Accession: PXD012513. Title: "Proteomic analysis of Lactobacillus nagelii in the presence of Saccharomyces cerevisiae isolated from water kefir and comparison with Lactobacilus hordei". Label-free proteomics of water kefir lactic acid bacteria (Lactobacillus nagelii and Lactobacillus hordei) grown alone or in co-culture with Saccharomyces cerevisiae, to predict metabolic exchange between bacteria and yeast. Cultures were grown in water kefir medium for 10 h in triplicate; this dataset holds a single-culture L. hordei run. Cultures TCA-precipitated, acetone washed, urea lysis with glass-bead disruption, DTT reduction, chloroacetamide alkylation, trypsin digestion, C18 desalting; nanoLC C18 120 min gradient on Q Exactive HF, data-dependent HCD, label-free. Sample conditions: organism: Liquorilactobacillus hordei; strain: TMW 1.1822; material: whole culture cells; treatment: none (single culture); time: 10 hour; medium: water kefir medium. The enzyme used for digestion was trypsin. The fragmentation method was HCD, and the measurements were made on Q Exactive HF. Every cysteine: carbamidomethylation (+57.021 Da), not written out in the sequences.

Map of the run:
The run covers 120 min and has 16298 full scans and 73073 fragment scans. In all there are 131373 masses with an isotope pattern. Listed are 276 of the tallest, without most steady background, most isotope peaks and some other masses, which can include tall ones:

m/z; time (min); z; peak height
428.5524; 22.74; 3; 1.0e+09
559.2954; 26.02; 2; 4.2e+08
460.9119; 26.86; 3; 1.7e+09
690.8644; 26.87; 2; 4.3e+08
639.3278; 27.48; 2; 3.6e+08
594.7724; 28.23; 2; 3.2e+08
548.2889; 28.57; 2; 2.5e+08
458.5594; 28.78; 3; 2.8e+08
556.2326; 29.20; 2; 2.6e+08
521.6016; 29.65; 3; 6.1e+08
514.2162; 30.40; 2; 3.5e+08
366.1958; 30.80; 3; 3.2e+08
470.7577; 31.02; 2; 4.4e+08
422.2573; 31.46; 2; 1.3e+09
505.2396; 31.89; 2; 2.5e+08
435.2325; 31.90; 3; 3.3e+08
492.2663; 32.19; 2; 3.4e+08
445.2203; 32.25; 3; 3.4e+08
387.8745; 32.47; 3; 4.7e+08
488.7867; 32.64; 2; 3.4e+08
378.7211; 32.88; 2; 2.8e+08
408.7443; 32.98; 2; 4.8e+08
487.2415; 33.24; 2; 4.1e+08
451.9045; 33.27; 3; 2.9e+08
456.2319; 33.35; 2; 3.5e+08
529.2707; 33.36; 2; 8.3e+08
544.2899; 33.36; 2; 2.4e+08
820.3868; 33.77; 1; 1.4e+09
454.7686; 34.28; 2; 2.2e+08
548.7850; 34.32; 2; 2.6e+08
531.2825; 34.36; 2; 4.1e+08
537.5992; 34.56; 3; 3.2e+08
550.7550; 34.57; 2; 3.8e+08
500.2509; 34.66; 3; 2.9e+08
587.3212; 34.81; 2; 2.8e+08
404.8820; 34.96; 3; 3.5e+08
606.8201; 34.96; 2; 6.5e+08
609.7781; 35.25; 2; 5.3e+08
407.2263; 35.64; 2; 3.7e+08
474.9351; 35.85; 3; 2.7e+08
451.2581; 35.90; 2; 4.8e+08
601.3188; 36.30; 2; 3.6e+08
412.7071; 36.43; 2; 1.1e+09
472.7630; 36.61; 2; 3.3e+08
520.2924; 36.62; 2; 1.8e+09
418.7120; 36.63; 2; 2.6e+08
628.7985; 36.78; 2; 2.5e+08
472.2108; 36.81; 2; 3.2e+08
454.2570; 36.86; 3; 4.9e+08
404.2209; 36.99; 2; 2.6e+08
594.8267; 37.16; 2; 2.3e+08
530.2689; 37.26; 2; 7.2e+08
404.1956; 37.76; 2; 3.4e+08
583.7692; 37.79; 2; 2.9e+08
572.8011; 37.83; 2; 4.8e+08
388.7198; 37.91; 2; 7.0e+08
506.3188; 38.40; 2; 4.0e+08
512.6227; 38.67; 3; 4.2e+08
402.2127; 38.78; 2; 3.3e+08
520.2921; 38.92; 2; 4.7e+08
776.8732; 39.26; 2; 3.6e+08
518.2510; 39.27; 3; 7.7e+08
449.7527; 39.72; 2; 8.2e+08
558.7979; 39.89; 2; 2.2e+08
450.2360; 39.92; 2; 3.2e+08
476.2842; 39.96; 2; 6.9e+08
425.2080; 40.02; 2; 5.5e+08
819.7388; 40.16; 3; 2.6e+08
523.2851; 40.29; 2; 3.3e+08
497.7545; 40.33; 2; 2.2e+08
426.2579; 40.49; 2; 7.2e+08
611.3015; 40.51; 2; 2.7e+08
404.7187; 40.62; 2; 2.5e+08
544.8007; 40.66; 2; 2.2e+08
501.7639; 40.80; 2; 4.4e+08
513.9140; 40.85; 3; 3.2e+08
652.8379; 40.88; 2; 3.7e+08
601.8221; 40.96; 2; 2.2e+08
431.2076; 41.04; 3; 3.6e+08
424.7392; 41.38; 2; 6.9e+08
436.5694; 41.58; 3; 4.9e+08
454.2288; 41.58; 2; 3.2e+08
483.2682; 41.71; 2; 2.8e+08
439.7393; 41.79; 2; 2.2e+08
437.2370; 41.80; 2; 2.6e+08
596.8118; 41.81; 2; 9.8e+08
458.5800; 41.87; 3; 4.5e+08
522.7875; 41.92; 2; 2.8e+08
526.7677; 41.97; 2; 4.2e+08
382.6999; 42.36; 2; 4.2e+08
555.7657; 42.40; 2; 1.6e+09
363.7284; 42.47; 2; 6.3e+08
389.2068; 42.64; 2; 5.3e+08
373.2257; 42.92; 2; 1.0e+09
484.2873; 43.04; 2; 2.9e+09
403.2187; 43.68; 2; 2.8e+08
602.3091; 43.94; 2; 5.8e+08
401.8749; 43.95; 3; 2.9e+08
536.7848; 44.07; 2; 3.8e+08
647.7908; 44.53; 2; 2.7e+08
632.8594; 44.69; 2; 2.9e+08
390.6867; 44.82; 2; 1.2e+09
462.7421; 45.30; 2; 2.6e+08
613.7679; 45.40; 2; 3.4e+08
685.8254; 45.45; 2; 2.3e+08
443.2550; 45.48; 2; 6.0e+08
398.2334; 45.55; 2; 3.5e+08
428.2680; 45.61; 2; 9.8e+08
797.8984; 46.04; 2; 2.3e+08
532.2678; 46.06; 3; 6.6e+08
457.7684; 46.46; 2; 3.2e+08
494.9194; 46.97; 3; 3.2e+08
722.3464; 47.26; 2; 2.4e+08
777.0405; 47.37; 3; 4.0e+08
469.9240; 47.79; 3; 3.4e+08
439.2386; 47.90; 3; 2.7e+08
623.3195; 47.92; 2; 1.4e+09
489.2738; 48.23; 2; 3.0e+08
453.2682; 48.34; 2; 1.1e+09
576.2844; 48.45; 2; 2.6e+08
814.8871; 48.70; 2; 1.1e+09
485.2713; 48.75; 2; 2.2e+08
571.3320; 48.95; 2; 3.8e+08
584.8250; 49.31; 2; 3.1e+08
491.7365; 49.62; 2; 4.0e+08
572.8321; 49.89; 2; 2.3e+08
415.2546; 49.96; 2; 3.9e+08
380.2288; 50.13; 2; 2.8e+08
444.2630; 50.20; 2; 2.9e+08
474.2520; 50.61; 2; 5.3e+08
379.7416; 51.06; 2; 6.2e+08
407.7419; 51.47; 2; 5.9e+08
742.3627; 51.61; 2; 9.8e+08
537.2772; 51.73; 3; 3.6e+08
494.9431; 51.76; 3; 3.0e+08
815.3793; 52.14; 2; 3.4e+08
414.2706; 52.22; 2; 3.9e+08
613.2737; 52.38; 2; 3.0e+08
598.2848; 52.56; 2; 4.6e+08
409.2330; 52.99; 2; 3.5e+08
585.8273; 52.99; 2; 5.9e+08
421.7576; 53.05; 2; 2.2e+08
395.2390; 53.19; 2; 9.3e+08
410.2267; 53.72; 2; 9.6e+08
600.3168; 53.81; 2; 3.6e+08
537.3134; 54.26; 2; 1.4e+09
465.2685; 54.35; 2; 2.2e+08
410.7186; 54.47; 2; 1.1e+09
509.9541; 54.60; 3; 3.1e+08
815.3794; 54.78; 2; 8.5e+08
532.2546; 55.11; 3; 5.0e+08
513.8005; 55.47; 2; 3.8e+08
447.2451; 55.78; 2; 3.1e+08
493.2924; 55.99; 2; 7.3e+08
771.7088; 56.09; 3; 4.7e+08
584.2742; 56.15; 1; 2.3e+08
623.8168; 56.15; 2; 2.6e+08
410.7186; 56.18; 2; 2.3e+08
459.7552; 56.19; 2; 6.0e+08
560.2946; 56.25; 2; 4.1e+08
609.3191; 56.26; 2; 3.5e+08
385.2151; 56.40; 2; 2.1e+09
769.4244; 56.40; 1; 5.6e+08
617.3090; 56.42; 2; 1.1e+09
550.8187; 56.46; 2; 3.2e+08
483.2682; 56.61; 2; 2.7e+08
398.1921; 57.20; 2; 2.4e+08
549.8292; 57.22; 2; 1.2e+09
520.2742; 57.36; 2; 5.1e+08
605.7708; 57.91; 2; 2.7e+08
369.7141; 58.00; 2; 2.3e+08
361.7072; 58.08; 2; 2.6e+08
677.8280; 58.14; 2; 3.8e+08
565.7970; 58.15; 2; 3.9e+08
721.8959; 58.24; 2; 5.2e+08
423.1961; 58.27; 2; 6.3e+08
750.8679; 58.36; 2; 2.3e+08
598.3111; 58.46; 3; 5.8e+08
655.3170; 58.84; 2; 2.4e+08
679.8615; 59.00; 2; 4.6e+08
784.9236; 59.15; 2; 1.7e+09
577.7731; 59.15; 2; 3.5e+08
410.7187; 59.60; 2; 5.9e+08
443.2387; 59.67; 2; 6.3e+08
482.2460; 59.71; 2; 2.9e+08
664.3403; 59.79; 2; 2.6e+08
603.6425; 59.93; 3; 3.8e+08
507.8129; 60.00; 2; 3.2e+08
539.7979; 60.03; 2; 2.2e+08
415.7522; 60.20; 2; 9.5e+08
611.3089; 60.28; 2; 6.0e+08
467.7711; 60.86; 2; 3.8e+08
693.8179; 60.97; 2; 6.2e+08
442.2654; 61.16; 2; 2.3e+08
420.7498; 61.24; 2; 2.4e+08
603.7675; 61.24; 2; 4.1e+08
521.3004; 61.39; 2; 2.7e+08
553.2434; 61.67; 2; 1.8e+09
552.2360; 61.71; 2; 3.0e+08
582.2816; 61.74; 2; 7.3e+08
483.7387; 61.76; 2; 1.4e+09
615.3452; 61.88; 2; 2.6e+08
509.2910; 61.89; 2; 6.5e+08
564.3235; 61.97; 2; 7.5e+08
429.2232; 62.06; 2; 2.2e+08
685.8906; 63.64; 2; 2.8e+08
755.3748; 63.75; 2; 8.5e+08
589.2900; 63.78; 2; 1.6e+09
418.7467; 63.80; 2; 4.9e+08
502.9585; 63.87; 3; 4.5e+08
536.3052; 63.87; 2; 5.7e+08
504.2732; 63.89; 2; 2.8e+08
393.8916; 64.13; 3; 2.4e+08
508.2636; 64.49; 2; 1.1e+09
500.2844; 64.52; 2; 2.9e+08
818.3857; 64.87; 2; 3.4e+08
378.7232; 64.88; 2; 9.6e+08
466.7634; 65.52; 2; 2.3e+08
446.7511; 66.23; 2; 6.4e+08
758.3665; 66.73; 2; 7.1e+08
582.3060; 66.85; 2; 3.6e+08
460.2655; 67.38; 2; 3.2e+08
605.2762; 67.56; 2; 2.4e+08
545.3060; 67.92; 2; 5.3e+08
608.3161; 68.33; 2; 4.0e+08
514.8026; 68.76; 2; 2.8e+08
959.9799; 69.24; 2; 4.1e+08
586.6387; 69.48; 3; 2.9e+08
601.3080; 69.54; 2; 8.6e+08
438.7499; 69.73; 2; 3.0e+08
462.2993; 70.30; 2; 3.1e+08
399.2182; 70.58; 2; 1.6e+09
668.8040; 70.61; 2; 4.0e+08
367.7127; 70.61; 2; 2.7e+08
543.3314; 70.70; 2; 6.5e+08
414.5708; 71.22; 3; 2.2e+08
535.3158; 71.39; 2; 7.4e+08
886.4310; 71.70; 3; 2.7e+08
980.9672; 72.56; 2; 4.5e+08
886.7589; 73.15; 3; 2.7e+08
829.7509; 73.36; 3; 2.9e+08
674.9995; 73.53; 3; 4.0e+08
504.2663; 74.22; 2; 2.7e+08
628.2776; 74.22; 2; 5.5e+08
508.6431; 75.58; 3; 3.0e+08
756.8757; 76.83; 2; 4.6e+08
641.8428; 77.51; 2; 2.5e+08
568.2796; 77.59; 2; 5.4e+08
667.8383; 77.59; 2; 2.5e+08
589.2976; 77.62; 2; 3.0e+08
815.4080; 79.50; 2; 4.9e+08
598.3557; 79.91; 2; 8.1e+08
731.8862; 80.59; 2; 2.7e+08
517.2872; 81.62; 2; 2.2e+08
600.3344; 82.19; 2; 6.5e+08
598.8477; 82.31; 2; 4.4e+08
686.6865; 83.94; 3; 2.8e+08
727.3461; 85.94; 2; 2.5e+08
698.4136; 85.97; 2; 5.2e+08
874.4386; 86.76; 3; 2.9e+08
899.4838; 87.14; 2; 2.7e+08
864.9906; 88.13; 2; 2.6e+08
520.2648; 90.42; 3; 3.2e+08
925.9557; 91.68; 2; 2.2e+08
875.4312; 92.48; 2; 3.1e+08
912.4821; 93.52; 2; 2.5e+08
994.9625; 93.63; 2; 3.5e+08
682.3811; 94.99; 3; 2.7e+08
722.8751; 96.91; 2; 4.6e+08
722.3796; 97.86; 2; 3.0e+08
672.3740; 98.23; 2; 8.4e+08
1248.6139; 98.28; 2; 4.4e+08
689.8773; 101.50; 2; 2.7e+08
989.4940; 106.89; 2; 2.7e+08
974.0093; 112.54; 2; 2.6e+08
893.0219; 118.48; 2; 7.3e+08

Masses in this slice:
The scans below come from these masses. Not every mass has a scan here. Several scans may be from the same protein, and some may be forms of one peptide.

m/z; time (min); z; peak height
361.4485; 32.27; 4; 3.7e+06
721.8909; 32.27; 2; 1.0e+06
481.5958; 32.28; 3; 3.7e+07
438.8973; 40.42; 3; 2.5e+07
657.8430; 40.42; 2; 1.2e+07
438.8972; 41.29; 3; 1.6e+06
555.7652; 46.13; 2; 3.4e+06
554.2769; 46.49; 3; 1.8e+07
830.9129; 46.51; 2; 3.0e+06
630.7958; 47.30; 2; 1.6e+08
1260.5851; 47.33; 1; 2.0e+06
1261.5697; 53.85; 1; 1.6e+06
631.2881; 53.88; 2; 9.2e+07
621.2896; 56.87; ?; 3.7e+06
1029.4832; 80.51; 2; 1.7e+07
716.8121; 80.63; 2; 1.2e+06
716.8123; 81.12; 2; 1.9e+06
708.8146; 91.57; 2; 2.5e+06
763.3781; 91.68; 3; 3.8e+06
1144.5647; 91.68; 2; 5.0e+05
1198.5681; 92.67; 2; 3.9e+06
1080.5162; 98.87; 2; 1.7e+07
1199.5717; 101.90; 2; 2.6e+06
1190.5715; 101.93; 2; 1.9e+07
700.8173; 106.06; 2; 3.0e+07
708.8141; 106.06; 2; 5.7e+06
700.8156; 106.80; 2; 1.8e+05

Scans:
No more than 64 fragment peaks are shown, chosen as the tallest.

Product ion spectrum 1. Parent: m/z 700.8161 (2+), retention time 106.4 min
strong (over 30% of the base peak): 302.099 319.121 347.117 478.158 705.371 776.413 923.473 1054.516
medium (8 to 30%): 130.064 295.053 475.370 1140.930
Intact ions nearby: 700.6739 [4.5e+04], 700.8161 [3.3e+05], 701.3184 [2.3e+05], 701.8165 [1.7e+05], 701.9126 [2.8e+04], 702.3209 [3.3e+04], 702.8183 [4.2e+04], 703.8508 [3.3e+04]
Peptide: CWMFAALNTMR
How sure: highly likely
Identified fragments:
319.121  a(2)
347.117  b(2)
478.158  b(3)
705.371  y(6)
776.413  y(7)
923.473  y(8)
1054.516  y(9)

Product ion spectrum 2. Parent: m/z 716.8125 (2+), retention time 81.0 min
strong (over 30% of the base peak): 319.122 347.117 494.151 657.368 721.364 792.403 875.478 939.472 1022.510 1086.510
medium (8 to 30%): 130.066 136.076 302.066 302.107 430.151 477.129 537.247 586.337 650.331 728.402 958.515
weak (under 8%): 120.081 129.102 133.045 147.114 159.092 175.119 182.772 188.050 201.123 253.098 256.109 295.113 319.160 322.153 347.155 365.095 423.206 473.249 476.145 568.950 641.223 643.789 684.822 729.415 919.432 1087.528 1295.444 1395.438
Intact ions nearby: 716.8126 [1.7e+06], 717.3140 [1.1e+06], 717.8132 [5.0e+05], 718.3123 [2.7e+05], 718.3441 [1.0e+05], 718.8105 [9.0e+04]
Peptide: CWM(ox)FAALNTM(ox)R
How sure: almost certain
Identified fragments:
120.081  Imm-F
133.045  a(1)
159.092  Imm-W
175.119  y(1)
295.113  internal-M(ox)F
319.122  a(2)
322.153  y(2)
347.117  b(2)
423.206  y(3)
430.151  b(3)-CH4SO
473.249  y(4)-CH4SO
476.145  b(3)-H2O
494.151  b(3)
537.247  y(4)
641.223  b(4)
650.331  y(5)
657.368  y(6)-CH4SO
721.364  y(6)
728.402  y(7)-CH4SO
792.403  y(7)
875.478  y(8)-CH4SO
939.472  y(8)
1022.510  y(9)-CH4SO
1086.510  y(9)

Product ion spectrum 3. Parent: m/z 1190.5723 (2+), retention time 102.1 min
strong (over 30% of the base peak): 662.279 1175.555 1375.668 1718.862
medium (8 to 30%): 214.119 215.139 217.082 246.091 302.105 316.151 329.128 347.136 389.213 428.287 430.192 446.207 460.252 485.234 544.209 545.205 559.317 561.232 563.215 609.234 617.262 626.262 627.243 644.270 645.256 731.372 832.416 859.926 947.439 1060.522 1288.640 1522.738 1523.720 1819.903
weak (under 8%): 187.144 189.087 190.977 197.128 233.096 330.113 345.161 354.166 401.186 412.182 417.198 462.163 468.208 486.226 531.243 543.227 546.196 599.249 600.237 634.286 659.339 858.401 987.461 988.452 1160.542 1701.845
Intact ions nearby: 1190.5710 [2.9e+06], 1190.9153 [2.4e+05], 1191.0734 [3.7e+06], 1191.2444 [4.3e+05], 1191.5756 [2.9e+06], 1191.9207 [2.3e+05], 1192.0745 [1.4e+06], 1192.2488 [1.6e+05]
Peptide: SEVNMTPVFSIDLDTGDVANQK
How sure: almost certain
Identified fragments:
189.087  a(2)
197.128  internal-PV
214.119  internal-VN
217.082  b(2)
233.096  internal-MT
246.091  internal-NM
316.151  b(3)
329.128  internal-NMT-H2O
345.161  internal-VNM
347.136  internal-NMT
389.213  y(3)
412.182  b(4)-H2O
430.192  b(4)
446.207  internal-VNMT
460.252  y(4)
543.227  b(5)-H2O
544.209  b(5)-NH3
559.317  y(5)
561.232  b(5)
634.286  a(6)
644.270  b(6)-H2O
645.256  b(6)-NH3
659.339  internal-PVFSID
662.279  b(6)
731.372  y(7)
832.416  y(8)
858.401  b(8)
859.926  y(16)++
947.439  y(9)
987.461  b(9)-H2O
988.452  b(9)-NH3
1060.522  y(10)
1175.555  y(11)
1288.640  y(12)
1375.668  y(13)
1522.738  y(14)
1701.845  y(16)-NH3
1718.862  y(16)
1819.903  y(17)

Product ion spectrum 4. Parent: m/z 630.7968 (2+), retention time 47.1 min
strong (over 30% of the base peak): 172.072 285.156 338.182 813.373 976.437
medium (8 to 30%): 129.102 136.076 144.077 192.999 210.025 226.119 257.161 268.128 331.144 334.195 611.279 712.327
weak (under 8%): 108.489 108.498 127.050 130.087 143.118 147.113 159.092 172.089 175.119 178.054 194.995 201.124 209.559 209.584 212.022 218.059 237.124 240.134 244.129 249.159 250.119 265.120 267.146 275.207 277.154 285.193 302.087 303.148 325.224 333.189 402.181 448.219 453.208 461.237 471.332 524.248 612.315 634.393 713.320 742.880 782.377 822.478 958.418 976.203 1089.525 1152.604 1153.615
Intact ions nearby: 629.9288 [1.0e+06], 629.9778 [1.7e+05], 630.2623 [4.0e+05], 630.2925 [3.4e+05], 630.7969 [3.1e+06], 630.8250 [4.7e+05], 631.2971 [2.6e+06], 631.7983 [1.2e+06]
Peptide: NGIYTTSADYR
How sure: almost certain
Identified fragments:
136.076  Imm-Y
144.077  a(2)
172.072  b(2)
175.119  y(1)
237.124  internal-YT-CO
249.159  internal-IY-CO
257.161  a(3)
265.120  internal-YT
267.146  b(3)-H2O
268.128  b(3)-NH3
277.154  internal-IY
285.156  b(3)
338.182  y(2)
448.219  b(4)
453.208  y(3)
524.248  y(4)
611.279  y(5)
712.327  y(6)
813.373  y(7)
958.418  y(8)-H2O
976.437  y(8)
1089.525  y(9)

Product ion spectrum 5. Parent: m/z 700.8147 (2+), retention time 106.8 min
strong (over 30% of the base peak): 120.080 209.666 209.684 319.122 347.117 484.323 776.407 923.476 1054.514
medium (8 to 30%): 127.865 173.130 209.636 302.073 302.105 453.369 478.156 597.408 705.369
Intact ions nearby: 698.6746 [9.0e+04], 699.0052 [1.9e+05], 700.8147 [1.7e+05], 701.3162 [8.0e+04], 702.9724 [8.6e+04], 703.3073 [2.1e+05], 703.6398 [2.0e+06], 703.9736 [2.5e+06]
Same precursor as scan 1 and at about the same time. Shared peaks include scan 1's b(2), b(3), y(6), y(7), y(8) and y(9).
Peptide: CWMFAALNTMR
How sure: highly likely
Identified fragments:
120.080  Imm-F
319.122  a(2)
347.117  b(2)
478.156  b(3)
705.369  y(6)
776.407  y(7)
923.476  y(8)
1054.514  y(9)

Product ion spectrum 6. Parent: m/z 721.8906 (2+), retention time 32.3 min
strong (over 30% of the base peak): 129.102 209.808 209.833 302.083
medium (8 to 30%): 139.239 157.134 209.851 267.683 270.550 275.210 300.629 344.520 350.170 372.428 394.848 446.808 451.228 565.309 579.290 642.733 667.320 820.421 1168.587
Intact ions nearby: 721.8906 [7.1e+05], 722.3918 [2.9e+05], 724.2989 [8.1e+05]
Peptide: AIEHQQLSNFKK
How sure: highly likely
Identified fragments:
129.102  y(1)-H2O
157.134  a(2)
275.210  y(2)
451.228  b(4)
565.309  y(9)++
579.290  b(5)
820.421  b(7)
1168.587  b(10)

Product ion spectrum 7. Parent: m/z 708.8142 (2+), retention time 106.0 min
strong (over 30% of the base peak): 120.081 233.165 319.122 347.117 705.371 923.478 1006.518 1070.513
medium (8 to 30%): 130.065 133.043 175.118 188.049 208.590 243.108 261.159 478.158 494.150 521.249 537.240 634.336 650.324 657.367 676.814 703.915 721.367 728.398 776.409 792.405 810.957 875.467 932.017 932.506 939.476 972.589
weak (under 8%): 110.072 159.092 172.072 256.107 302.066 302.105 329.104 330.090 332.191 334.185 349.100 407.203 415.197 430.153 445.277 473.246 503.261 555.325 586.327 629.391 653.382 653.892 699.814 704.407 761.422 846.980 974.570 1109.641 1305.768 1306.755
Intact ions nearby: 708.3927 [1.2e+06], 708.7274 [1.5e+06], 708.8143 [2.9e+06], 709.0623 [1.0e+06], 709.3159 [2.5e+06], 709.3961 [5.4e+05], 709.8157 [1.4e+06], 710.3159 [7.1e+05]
Against scan 2, this peptide measures about 16.00 Da lighter. The peaks in common include scan 2's b(2), b(3) and y(1). Moved by the same mass: that scan's y(3) to 407.203, y(4) to 521.249, y(5) to 634.336, y(6) to 705.371, y(7) to 776.409.
Peptide: CWM(ox)FAALNTMR
How sure: almost certain
Identified fragments:
120.081  Imm-F
133.043  a(1)
159.092  Imm-W
175.118  y(1)
319.122  a(2)
329.104  b(2)-H2O
347.117  b(2)
407.203  y(3)
430.153  b(3)-CH4SO
494.150  b(3)
521.249  y(4)
634.336  y(5)
676.814  prec-CH4SO++
699.814  prec-H2O++
705.371  y(6)
776.409  y(7)
923.478  y(8)
1006.518  y(9)-CH4SO
1070.513  y(9)
Likely interfering peptide: FLGNAVDTPVHPFVAILGGAK (3+), giving b(2) 261.159, y(4) 332.191, y(5) 445.277, b(5) 503.261, y(10) 972.589, y(11) 1109.641, y(13) 1305.768

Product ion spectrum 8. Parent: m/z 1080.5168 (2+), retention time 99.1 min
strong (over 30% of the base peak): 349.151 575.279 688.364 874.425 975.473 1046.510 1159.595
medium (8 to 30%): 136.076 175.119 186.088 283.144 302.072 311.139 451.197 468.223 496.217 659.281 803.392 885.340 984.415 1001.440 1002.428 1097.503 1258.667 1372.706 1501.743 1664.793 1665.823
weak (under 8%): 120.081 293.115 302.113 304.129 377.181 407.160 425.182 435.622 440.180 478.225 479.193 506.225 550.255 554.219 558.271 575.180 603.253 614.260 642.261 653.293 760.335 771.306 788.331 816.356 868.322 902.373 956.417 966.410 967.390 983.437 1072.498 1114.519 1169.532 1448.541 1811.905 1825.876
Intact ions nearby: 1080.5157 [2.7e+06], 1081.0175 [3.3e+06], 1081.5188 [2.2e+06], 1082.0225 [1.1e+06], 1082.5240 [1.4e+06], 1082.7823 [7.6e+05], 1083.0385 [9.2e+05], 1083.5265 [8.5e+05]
Peptide: ANYFYENVIATADLPTSDR
How sure: almost certain
Identified fragments:
120.081  Imm-F
136.076  Imm-Y
175.119  y(1)
186.088  b(2)
283.144  internal-YF-CO
293.115  internal-YE
311.139  internal-YF
349.151  b(3)
377.181  y(3)
425.182  internal-NYF
440.180  internal-FYE
468.223  a(4)
478.225  y(4)
479.193  b(4)-NH3
496.217  b(4)
506.225  internal-YENV
575.279  y(5)
642.261  b(5)-NH3
659.281  b(5)
688.364  y(6)
760.335  a(6)
771.306  b(6)-NH3
788.331  b(6)
803.392  y(7)
874.425  y(8)
885.340  b(7)-NH3
902.373  b(7)
975.473  y(9)
983.437  b(8)-H2O
984.415  b(8)-NH3
1001.440  b(8)
1046.510  y(10)
1097.503  b(9)-NH3
1114.519  b(9)
1159.595  y(11)
1258.667  y(12)
1372.706  y(13)
1501.743  y(14)
1664.793  y(15)
1811.905  y(16)

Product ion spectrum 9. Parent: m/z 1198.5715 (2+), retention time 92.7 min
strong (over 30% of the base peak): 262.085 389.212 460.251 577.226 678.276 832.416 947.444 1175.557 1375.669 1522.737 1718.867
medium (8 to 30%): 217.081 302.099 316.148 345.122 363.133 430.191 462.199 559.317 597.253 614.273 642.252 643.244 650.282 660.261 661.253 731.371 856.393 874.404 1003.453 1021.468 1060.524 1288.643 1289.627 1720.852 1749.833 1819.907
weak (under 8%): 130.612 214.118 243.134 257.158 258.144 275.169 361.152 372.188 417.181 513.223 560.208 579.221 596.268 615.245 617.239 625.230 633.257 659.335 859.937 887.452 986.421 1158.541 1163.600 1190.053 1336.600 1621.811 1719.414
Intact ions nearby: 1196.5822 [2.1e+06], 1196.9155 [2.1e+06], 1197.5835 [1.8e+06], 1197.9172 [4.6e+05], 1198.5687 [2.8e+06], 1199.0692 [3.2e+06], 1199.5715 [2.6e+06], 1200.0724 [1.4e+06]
Against scan 3, this peptide measures about 16.00 Da heavier. Shared peaks include that scan's y(10), y(11), y(12), y(13), y(14), y(16), y(16)++ and y(17). Shifted by that mass: that scan's b(5) to 577.226, b(6) to 678.276, b(8) to 874.404.
Peptide: SEVNM(ox)TPVFSIDLDTGDVANQK
How sure: almost certain
Identified fragments:
214.118  internal-VN
217.081  b(2)
257.158  y(2)-H2O
258.144  y(2)-NH3
262.085  internal-NM(ox)
275.169  y(2)
316.148  b(3)
345.122  internal-NM(ox)T-H2O
361.152  internal-VNM(ox)
363.133  internal-NM(ox)T
372.188  y(3)-NH3
389.212  y(3)
430.191  b(4)
460.251  y(4)
462.199  internal-VNM(ox)T
559.317  y(5)
560.208  b(5)-NH3
577.226  b(5)
614.273  b(6)-CH4SO
650.282  a(6)
659.335  internal-PVFSID
660.261  b(6)-H2O
661.253  b(6)-NH3
678.276  b(6)
731.371  y(7)
832.416  y(8)
856.393  b(8)-H2O
859.937  y(16)++
874.404  b(8)
947.444  y(9)
1003.453  b(9)-H2O
1021.468  b(9)
1060.524  y(10)
1158.541  y(11)-NH3
1175.557  y(11)
1190.053  prec-NH3++
1288.643  y(12)
1336.600  b(12)
1375.669  y(13)
1522.737  y(14)
1621.811  y(15)
1718.867  y(16)
1819.907  y(17)

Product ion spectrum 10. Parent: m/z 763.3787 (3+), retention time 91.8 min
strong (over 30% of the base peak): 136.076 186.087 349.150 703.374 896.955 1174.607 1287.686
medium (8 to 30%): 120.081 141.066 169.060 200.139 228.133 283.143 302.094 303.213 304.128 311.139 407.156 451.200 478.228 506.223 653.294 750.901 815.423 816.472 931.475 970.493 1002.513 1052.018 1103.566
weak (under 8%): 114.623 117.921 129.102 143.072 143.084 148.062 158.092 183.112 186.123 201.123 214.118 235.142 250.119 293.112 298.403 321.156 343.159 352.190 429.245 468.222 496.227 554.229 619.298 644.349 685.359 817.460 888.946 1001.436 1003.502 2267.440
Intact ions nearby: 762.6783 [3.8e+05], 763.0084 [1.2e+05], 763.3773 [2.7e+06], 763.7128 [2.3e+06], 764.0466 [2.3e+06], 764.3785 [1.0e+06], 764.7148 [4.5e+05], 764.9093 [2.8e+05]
Compared with scan 8, the neutral mass is about 128.10 Da heavier. Shared peaks include that scan's b(2), b(3) and b(8). Shifted by that mass: that scan's y(1) to 303.213 (y(2) here), y(5) to 703.374 (y(6) here), y(7) to 931.475 (y(8) here), y(8) to 1002.513 (y(9) here), y(9) to 1103.566 (y(10) here).
Peptide: ANYFYENVIATADLPTSDRK
How sure: almost certain
Identified fragments:
120.081  Imm-F
129.102  y(1)-H2O
136.076  Imm-Y
158.092  a(2)
169.060  b(2)-NH3
186.087  b(2)
186.123  internal-NV-CO
214.118  internal-NV
283.143  internal-YF-CO
293.112  internal-YE
303.213  y(2)
311.139  internal-YF
321.156  a(3)
343.159  internal-ENV
349.150  b(3)
352.190  y(6)++
407.156  internal-YEN
506.223  internal-YENV
644.349  y(12)++
685.359  y(6)-H2O
703.374  y(6)
750.901  y(14)++
815.423  y(15)++
896.955  y(16)++
931.475  y(8)
970.493  y(17)++
1001.436  b(8)
1002.513  y(9)
1052.018  y(18)++
1103.566  y(10)
1174.607  y(11)
1287.686  y(12)

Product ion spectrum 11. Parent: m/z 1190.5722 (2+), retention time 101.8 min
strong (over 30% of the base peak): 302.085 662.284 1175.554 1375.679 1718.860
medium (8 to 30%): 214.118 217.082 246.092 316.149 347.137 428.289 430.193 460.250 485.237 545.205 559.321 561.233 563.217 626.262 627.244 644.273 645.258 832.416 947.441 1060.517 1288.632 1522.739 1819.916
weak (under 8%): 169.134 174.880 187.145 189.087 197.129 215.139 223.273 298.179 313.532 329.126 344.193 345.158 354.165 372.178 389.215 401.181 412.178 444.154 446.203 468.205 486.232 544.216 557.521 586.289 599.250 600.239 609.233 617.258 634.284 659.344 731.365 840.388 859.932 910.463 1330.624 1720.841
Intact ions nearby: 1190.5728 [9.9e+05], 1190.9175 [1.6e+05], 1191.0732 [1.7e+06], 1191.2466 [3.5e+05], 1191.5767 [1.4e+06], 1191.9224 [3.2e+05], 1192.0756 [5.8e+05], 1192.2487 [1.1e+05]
Same precursor as scan 3 and at about the same time. The peaks in common include scan 3's y(10), y(11), y(12), y(13), y(14), y(16), y(16)++ and y(17).
Peptide: SEVNMTPVFSIDLDTGDVANQK
How sure: almost certain
Identified fragments:
169.134  internal-PV-CO
189.087  a(2)
197.129  internal-PV
214.118  internal-VN
217.082  b(2)
246.092  internal-NM
298.179  internal-TPV
316.149  b(3)
329.126  internal-NMT-H2O
345.158  internal-VNM
347.137  internal-NMT
389.215  y(3)
412.178  b(4)-H2O
430.193  b(4)
460.250  y(4)
544.216  b(5)-NH3
559.321  y(5)
561.233  b(5)
634.284  a(6)
644.273  b(6)-H2O
645.258  b(6)-NH3
659.344  internal-PVFSID
662.284  b(6)
731.365  y(7)
832.416  y(8)
840.388  b(8)-H2O
859.932  y(16)++
910.463  y(17)++
947.441  y(9)
1060.517  y(10)
1175.554  y(11)
1288.632  y(12)
1375.679  y(13)
1522.739  y(14)
1718.860  y(16)
1819.916  y(17)

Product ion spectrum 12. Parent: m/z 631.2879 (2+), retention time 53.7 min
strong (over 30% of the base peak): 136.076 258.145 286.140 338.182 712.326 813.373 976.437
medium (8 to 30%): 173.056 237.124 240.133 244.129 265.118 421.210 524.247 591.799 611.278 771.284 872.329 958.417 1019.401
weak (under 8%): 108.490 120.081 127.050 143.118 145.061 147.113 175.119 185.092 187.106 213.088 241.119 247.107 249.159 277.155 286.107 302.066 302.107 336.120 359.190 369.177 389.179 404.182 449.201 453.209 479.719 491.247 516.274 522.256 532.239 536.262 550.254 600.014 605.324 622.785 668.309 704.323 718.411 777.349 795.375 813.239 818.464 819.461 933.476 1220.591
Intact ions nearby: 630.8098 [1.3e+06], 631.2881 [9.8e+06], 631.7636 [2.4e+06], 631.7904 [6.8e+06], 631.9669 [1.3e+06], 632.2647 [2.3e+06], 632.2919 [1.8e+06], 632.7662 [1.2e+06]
Compared with scan 4, the neutral mass is about 0.98 Da heavier. Recurring here: that scan's y(1), y(2), y(3), y(4), y(5), y(6), y(7) and y(8). Moved by the same mass: scan 4's b(2) to 173.056, b(3) to 286.140, b(4) to 449.201.
Peptide: N(deam)GIYTTSADYR
How sure: almost certain
Identified fragments:
136.076  Imm-Y
145.061  a(2)
173.056  b(2)
175.119  y(1)
237.124  internal-YT-CO
247.107  internal-YT-H2O
249.159  internal-IY-CO
258.145  a(3)
265.118  internal-YT
277.155  internal-IY
286.140  b(3)
338.182  y(2)
421.210  a(4)
449.201  b(4)
453.209  y(3)
479.719  y(8)-H2O++
522.256  a(5)
524.247  y(4)
532.239  b(5)-H2O
536.262  y(9)-H2O++
550.254  b(5)
611.278  y(5)
712.326  y(6)
813.373  y(7)
976.437  y(8)

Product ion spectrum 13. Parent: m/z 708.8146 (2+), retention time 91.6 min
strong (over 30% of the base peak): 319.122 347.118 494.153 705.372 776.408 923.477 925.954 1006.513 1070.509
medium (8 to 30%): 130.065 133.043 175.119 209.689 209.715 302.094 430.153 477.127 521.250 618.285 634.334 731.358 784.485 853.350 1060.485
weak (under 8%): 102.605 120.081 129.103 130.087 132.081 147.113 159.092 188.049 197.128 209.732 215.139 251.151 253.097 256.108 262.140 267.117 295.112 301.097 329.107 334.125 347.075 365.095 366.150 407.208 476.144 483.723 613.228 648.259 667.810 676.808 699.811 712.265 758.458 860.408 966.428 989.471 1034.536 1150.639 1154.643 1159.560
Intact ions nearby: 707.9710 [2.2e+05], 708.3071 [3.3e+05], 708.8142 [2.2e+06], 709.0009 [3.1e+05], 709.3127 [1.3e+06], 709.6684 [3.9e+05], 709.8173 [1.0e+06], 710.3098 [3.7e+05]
Same precursor as scan 7, but 14 min earlier. The peaks in common include scan 7's y(1), y(3), y(4), y(5), y(6), y(7), y(8) and y(9).
Peptide: CWM(ox)FAALNTMR
How sure: almost certain
Identified fragments:
120.081  Imm-F
133.043  a(1)
159.092  Imm-W
175.119  y(1)
267.117  internal-M(ox)F-CO
295.112  internal-M(ox)F
319.122  a(2)
329.107  b(2)-H2O
334.125  internal-WM(ox)
347.118  b(2)
366.150  internal-M(ox)FA
407.208  y(3)
430.153  b(3)-CH4SO
476.144  b(3)-H2O
494.153  b(3)
521.250  y(4)
634.334  y(5)
648.259  b(5)-CH4SO
699.811  prec-H2O++
705.372  y(6)
712.265  b(5)
776.408  y(7)
923.477  y(8)
1006.513  y(9)-CH4SO
1070.509  y(9)
Likely interfering peptide: HLPEDM(ox)NLVAEEIDEQAR (3+), giving b(2) 251.151, y(5) 618.285, b(7) 853.350, y(7) 860.408, y(9) 1060.485, y(10) 1159.560

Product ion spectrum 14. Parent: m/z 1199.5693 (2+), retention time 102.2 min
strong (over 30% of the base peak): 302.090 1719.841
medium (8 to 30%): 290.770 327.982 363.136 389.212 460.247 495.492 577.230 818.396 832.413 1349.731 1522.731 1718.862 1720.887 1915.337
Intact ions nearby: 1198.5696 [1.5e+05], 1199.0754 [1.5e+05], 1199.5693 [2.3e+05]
Peptide: SEVNM(ox)TPVFSIDLDTGDVANQK via the M+2 peak
How sure: highly likely
Identified fragments:
389.212  y(3)
460.247  y(4)
577.230  b(5)
832.413  y(8)
1522.731  y(14)
1718.862  y(16)

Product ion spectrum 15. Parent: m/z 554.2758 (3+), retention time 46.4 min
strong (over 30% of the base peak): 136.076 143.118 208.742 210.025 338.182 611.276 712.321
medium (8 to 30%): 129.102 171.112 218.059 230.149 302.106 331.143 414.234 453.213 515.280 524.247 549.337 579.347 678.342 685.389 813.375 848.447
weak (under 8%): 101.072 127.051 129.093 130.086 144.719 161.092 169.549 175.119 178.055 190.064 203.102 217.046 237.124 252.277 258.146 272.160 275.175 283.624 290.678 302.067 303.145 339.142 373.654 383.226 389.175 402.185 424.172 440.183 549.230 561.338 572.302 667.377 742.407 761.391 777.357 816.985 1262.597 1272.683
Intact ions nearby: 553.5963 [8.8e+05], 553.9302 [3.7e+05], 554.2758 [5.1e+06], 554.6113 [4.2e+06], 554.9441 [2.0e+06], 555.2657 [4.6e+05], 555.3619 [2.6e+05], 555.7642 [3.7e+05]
Relative to scan 12, this peptide measures about 399.24 Da heavier. Shared peaks include that scan's y(1), y(2), y(3), y(4), y(5), y(6) and y(7). Shifted by that mass: scan 12's b(2) to 572.302 (b(6) here), b(3) to 685.389 (b(7) here), b(4) to 848.447 (b(8) here).
Peptide: AVTKN(deam)GIYTTSADYR
How sure: almost certain
Identified fragments:
136.076  Imm-Y
143.118  a(2)
171.112  b(2)
175.119  y(1)
203.102  internal-TT
230.149  internal-TK
258.146  b(5)++
272.160  b(3)
338.182  y(2)
383.226  b(4)-NH3
414.234  internal-KN(deam)GI
453.213  y(3)
515.280  b(5)
524.247  y(4)
572.302  b(6)
611.276  y(5)
667.377  b(7)-H2O
685.389  b(7)
712.321  y(6)
813.375  y(7)
848.447  b(8)

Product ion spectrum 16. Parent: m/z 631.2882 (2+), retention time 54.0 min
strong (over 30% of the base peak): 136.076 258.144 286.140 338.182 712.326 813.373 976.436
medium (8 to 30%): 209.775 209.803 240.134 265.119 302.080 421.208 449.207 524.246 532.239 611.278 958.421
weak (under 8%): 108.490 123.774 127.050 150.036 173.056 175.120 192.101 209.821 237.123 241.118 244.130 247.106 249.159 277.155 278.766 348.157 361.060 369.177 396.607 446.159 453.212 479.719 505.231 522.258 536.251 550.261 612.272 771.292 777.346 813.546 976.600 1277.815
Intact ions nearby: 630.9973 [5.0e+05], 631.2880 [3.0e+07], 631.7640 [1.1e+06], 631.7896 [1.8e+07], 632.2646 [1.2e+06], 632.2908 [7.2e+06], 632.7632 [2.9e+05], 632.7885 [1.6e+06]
Same precursor as scan 12 and at about the same time. Recurring here: scan 12's y(1), y(2), y(3), y(4), y(5), y(6), y(7) and y(8).
Peptide: N(deam)GIYTTSADYR
How sure: almost certain
Identified fragments:
136.076  Imm-Y
173.056  b(2)
175.120  y(1)
237.123  internal-YT-CO
247.106  internal-YT-H2O
249.159  internal-IY-CO
258.144  a(3)
265.119  internal-YT
277.155  internal-IY
286.140  b(3)
338.182  y(2)
348.157  y(6)-NH3++
421.208  a(4)
449.207  b(4)
453.212  y(3)
479.719  y(8)-H2O++
524.246  y(4)
532.239  b(5)-H2O
611.278  y(5)
712.326  y(6)
813.373  y(7)
958.421  y(8)-H2O
976.436  y(8)

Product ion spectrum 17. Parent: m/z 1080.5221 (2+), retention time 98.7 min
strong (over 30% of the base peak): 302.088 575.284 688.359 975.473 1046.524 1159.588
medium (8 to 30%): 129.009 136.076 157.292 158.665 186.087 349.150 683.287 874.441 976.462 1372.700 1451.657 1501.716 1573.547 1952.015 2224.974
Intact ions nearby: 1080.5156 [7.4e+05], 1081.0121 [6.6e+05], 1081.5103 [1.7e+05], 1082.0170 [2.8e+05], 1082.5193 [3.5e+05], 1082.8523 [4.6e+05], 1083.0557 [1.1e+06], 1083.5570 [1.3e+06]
Same precursor as scan 8 and at about the same time. The peaks in common include that scan's b(3), y(5), y(6), y(8), y(9), y(10), y(11) and y(13).
Peptide: ANYFYENVIATADLPTSDR
How sure: highly likely
Identified fragments:
136.076  Imm-Y
186.087  b(2)
349.150  b(3)
575.284  y(5)
688.359  y(6)
874.441  y(8)
975.473  y(9)
1046.524  y(10)
1159.588  y(11)
1372.700  y(13)

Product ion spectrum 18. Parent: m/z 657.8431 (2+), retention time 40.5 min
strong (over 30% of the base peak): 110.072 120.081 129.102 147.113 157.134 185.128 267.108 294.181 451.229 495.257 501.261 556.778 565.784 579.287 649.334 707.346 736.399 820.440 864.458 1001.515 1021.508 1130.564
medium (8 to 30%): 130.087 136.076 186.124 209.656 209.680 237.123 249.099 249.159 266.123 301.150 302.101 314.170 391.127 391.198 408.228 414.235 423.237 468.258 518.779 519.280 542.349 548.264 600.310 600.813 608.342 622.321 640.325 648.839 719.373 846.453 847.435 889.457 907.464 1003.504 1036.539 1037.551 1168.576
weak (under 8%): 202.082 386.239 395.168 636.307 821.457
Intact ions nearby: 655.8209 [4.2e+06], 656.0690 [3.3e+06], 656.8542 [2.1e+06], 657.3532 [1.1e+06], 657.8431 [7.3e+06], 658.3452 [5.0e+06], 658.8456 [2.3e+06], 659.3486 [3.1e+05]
Against scan 6, the neutral mass is about 128.09 Da lighter. The peaks in common include that scan's b(4), b(5) and b(10). Shifted by that mass, divided by the ion's charge: scan 6's y(2) to 147.113 (y(1) here), y(9)++ to 501.261 (y(8)++ here).
Peptide: AIEHQQLSNFK
How sure: almost certain
Identified fragments:
110.072  Imm-H
120.081  Imm-F
129.102  y(1)-H2O
130.087  y(1)-NH3
147.113  y(1)
157.134  a(2)
185.128  b(2)
202.082  internal-SN
249.099  internal-EH-H2O
266.123  internal-HQ
267.108  internal-EH
294.181  y(2)
314.170  b(3)
391.198  y(3)-NH3
395.168  internal-EHQ
408.228  y(3)
423.237  a(4)
451.229  b(4)
495.257  y(4)
501.261  y(8)++
556.778  y(9)-H2O++
565.784  y(9)++
579.287  b(5)
608.342  y(5)
622.321  y(10)++
648.839  prec-H2O++
649.334  prec-NH3++
707.346  b(6)
719.373  y(6)-NH3
736.399  y(6)
820.440  b(7)
846.453  y(7)-H2O
847.435  y(7)-NH3
864.458  y(7)
889.457  b(8)-H2O
907.464  b(8)
1001.515  y(8)
1003.504  b(9)-H2O
1021.508  b(9)
1130.564  y(9)
1168.576  b(10)

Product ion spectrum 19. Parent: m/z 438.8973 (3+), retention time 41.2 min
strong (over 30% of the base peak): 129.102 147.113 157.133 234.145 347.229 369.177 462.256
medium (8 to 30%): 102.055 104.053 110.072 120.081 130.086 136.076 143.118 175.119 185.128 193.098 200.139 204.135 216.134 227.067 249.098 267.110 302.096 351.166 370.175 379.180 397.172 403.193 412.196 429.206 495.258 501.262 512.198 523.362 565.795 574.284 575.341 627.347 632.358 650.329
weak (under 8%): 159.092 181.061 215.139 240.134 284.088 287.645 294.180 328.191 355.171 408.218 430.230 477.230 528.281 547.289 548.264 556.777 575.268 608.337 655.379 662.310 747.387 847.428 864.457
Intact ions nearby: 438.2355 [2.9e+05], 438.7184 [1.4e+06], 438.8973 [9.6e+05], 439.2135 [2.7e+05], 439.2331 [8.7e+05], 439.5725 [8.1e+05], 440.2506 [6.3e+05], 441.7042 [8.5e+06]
Same neutral mass as scan 18, in a different charge state. Recurring here: that scan's b(2), y(1), y(2), y(3), y(4), y(5), y(7) and y(8)++.
Peptide: AIEHQQLSNFK
How sure: almost certain
Identified fragments:
102.055  Imm-E
110.072  Imm-H
120.081  Imm-F
129.102  y(1)-H2O
130.086  y(1)-NH3
147.113  y(1)
157.133  a(2)
185.128  b(2)
294.180  y(2)
408.218  y(3)
495.258  y(4)
501.262  y(8)++
556.777  y(9)-H2O++
608.337  y(5)
847.428  y(7)-NH3
864.457  y(7)

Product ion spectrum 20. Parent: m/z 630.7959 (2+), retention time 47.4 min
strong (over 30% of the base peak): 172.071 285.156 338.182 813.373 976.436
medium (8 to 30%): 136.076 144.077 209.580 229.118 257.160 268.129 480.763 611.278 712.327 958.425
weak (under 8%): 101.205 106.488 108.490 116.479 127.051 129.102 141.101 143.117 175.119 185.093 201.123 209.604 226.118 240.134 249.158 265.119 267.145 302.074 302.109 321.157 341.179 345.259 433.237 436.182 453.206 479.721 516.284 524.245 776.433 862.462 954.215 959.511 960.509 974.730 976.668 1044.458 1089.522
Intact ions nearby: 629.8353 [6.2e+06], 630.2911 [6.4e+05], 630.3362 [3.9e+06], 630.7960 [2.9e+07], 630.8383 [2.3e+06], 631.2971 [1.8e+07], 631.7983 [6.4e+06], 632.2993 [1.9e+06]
The same precursor as scan 4 and at about the same time. Shared peaks include that scan's y(2), y(3), y(4), y(5), y(6), y(7), y(8) and y(9).
Peptide: NGIYTTSADYR
How sure: almost certain
Identified fragments:
136.076  Imm-Y
144.077  a(2)
172.071  b(2)
175.119  y(1)
257.160  a(3)
265.119  internal-YT
267.145  b(3)-H2O
268.129  b(3)-NH3
285.156  b(3)
321.157  y(2)-NH3
338.182  y(2)
436.182  y(3)-NH3
453.206  y(3)
479.721  y(8)-H2O++
524.245  y(4)
611.278  y(5)
712.327  y(6)
813.373  y(7)
958.425  y(8)-H2O
976.436  y(8)
1089.522  y(9)

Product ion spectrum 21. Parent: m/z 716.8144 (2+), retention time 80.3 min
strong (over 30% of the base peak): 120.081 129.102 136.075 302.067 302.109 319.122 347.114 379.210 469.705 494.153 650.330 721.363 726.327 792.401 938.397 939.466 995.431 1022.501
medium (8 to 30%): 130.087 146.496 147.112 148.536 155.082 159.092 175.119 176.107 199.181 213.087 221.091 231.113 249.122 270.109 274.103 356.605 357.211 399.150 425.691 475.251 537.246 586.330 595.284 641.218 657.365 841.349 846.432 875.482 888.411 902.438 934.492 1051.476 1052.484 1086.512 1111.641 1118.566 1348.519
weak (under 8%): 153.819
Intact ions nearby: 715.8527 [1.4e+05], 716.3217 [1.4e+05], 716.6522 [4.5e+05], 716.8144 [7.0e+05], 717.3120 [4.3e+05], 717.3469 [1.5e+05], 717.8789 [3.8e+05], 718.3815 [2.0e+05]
Same precursor as scan 2. Shared peaks include that scan's b(4), y(1), y(4), y(5), y(6), y(7), y(8) and y(9).
Peptide: CWM(ox)FAALNTM(ox)R
How sure: almost certain
Identified fragments:
120.081  Imm-F
159.092  Imm-W
175.119  y(1)
319.122  a(2)
347.114  b(2)
494.153  b(3)
537.246  y(4)
586.330  y(5)-CH4SO
641.218  b(4)
650.330  y(5)
657.365  y(6)-CH4SO
721.363  y(6)
792.401  y(7)
939.466  y(8)
1022.501  y(9)-CH4SO
1086.512  y(9)

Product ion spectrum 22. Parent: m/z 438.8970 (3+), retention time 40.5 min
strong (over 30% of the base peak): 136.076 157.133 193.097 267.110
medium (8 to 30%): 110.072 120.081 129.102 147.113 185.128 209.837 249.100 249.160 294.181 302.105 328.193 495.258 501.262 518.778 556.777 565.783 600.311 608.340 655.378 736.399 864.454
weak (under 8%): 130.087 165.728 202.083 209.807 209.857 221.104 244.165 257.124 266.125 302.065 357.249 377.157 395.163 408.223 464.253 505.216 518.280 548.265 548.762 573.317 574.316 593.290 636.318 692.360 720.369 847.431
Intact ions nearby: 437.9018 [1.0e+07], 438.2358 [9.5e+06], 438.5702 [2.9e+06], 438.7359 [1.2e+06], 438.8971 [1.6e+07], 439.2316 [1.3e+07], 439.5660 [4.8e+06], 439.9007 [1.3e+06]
Same precursor as scan 19. Shared peaks include that scan's b(2), y(1), y(2), y(3), y(4), y(5), y(7) and y(8)++.
Peptide: AIEHQQLSNFK
How sure: almost certain
Identified fragments:
110.072  Imm-H
120.081  Imm-F
129.102  y(1)-H2O
130.087  y(1)-NH3
147.113  y(1)
157.133  a(2)
185.128  b(2)
202.083  internal-SN
249.100  internal-EH-H2O
257.124  internal-QQ
266.125  internal-HQ
267.110  internal-EH
294.181  y(2)
408.223  y(3)
495.258  y(4)
501.262  y(8)++
556.777  y(9)-H2O++
565.783  y(9)++
608.340  y(5)
736.399  y(6)
847.431  y(7)-NH3
864.454  y(7)

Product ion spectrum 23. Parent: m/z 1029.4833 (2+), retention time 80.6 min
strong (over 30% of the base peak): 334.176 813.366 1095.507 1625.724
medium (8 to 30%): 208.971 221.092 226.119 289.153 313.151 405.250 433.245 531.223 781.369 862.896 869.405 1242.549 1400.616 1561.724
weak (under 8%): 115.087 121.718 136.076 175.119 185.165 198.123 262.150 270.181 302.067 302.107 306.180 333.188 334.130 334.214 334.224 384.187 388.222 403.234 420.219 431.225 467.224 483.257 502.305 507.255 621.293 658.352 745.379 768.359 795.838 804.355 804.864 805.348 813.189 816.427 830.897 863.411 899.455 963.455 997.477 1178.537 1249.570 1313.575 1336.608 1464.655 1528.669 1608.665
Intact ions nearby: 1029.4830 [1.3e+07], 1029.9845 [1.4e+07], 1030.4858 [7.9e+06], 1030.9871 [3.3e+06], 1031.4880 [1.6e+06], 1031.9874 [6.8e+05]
Peptide: YGIVPQSAM(ox)PETFNSSASR
How sure: almost certain
Identified fragments:
136.076  Imm-Y
175.119  y(1)
198.123  internal-PQ-CO
221.092  b(2)
226.119  internal-PQ
262.150  y(2)
270.181  internal-GIV
306.180  a(3)
313.151  internal-PQS
333.188  y(3)
334.176  b(3)
384.187  internal-PQSA
405.250  a(4)
420.219  y(4)
433.245  b(4)
507.255  y(5)
531.223  internal-PQSAM(ox)
621.293  y(6)
658.352  b(6)
745.379  b(7)
768.359  y(7)
781.369  y(15)-CH4SO++
804.355  y(15)-H2O++
804.864  y(15)-NH3++
813.366  y(15)++
816.427  b(8)
830.897  y(16)-CH4SO++
862.896  y(16)++
869.405  y(8)
963.455  b(9)
997.477  prec-CH4SO++
1095.507  y(10)
1178.537  y(11)-CH4SO
1242.549  y(11)
1313.575  y(12)
1336.608  y(13)-CH4SO
1400.616  y(13)
1528.669  y(14)
1561.724  y(15)-CH4SO
1625.724  y(15)

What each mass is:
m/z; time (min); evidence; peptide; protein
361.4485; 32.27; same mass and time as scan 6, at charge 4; AIEHQQLSNFKK; Aminopeptidase (A0A3S6QNL7)
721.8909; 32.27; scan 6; AIEHQQLSNFKK; Aminopeptidase (A0A3S6QNL7)
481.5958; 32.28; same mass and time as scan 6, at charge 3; AIEHQQLSNFKK; Aminopeptidase (A0A3S6QNL7)
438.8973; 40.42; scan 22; AIEHQQLSNFK; Aminopeptidase (A0A3S6QNL7)
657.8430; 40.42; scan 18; AIEHQQLSNFK; Aminopeptidase (A0A3S6QNL7)
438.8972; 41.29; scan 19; AIEHQQLSNFK; Aminopeptidase (A0A3S6QNL7)
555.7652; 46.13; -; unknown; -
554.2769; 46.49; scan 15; AVTKN(deam)GIYTTSADYR; Aminopeptidase (A0A3S6QNL7)
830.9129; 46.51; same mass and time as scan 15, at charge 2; AVTKN(deam)GIYTTSADYR; Aminopeptidase (A0A3S6QNL7)
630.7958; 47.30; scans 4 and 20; NGIYTTSADYR; Aminopeptidase (A0A3S6QNL7)
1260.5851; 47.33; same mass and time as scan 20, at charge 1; NGIYTTSADYR; Aminopeptidase (A0A3S6QNL7)
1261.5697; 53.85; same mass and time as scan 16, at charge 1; N(deam)GIYTTSADYR; Aminopeptidase (A0A3S6QNL7)
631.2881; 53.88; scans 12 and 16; N(deam)GIYTTSADYR; Aminopeptidase (A0A3S6QNL7)
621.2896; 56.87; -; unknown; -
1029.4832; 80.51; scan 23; YGIVPQSAM(ox)PETFNSSASR; Aminopeptidase (A0A3S6QNL7)
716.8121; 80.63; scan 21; CWM(ox)FAALNTM(ox)R; Aminopeptidase (A0A3S6QNL7)
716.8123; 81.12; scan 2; CWM(ox)FAALNTM(ox)R; Aminopeptidase (A0A3S6QNL7)
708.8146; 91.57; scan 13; CWM(ox)FAALNTMR; Aminopeptidase (A0A3S6QNL7)
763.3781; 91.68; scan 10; ANYFYENVIATADLPTSDRK; Aminopeptidase (A0A3S6QNL7)
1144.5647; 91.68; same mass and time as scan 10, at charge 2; ANYFYENVIATADLPTSDRK; Aminopeptidase (A0A3S6QNL7)
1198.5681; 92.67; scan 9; SEVNM(ox)TPVFSIDLDTGDVANQK; Aminopeptidase (A0A3S6QNL7)
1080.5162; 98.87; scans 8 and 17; ANYFYENVIATADLPTSDR; Aminopeptidase (A0A3S6QNL7)
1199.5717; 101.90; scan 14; SEVNM(ox)TPVFSIDLDTGDVANQK via the M+2 peak; Aminopeptidase (A0A3S6QNL7)
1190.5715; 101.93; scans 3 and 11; SEVNMTPVFSIDLDTGDVANQK; Aminopeptidase (A0A3S6QNL7)
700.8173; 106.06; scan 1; CWMFAALNTMR; Aminopeptidase (A0A3S6QNL7)
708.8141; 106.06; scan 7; CWM(ox)FAALNTMR; Aminopeptidase (A0A3S6QNL7)
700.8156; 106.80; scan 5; CWMFAALNTMR; Aminopeptidase (A0A3S6QNL7)

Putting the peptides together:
- Scans 1, 2, 3, 4, 5, 6, 7, 8, 9, 10, 11, 12, 13, 14, 15, 16, 17, 18, 19, 20, 21, 22 and 23: 9 peptides of Aminopeptidase (BSQ49_02740, A0A3S6QNL7, Liquorilactobacillus hordei). These scans cover residues 4-15, 29-65, 70-80, 109-128 and 153-171 of its 444 residues.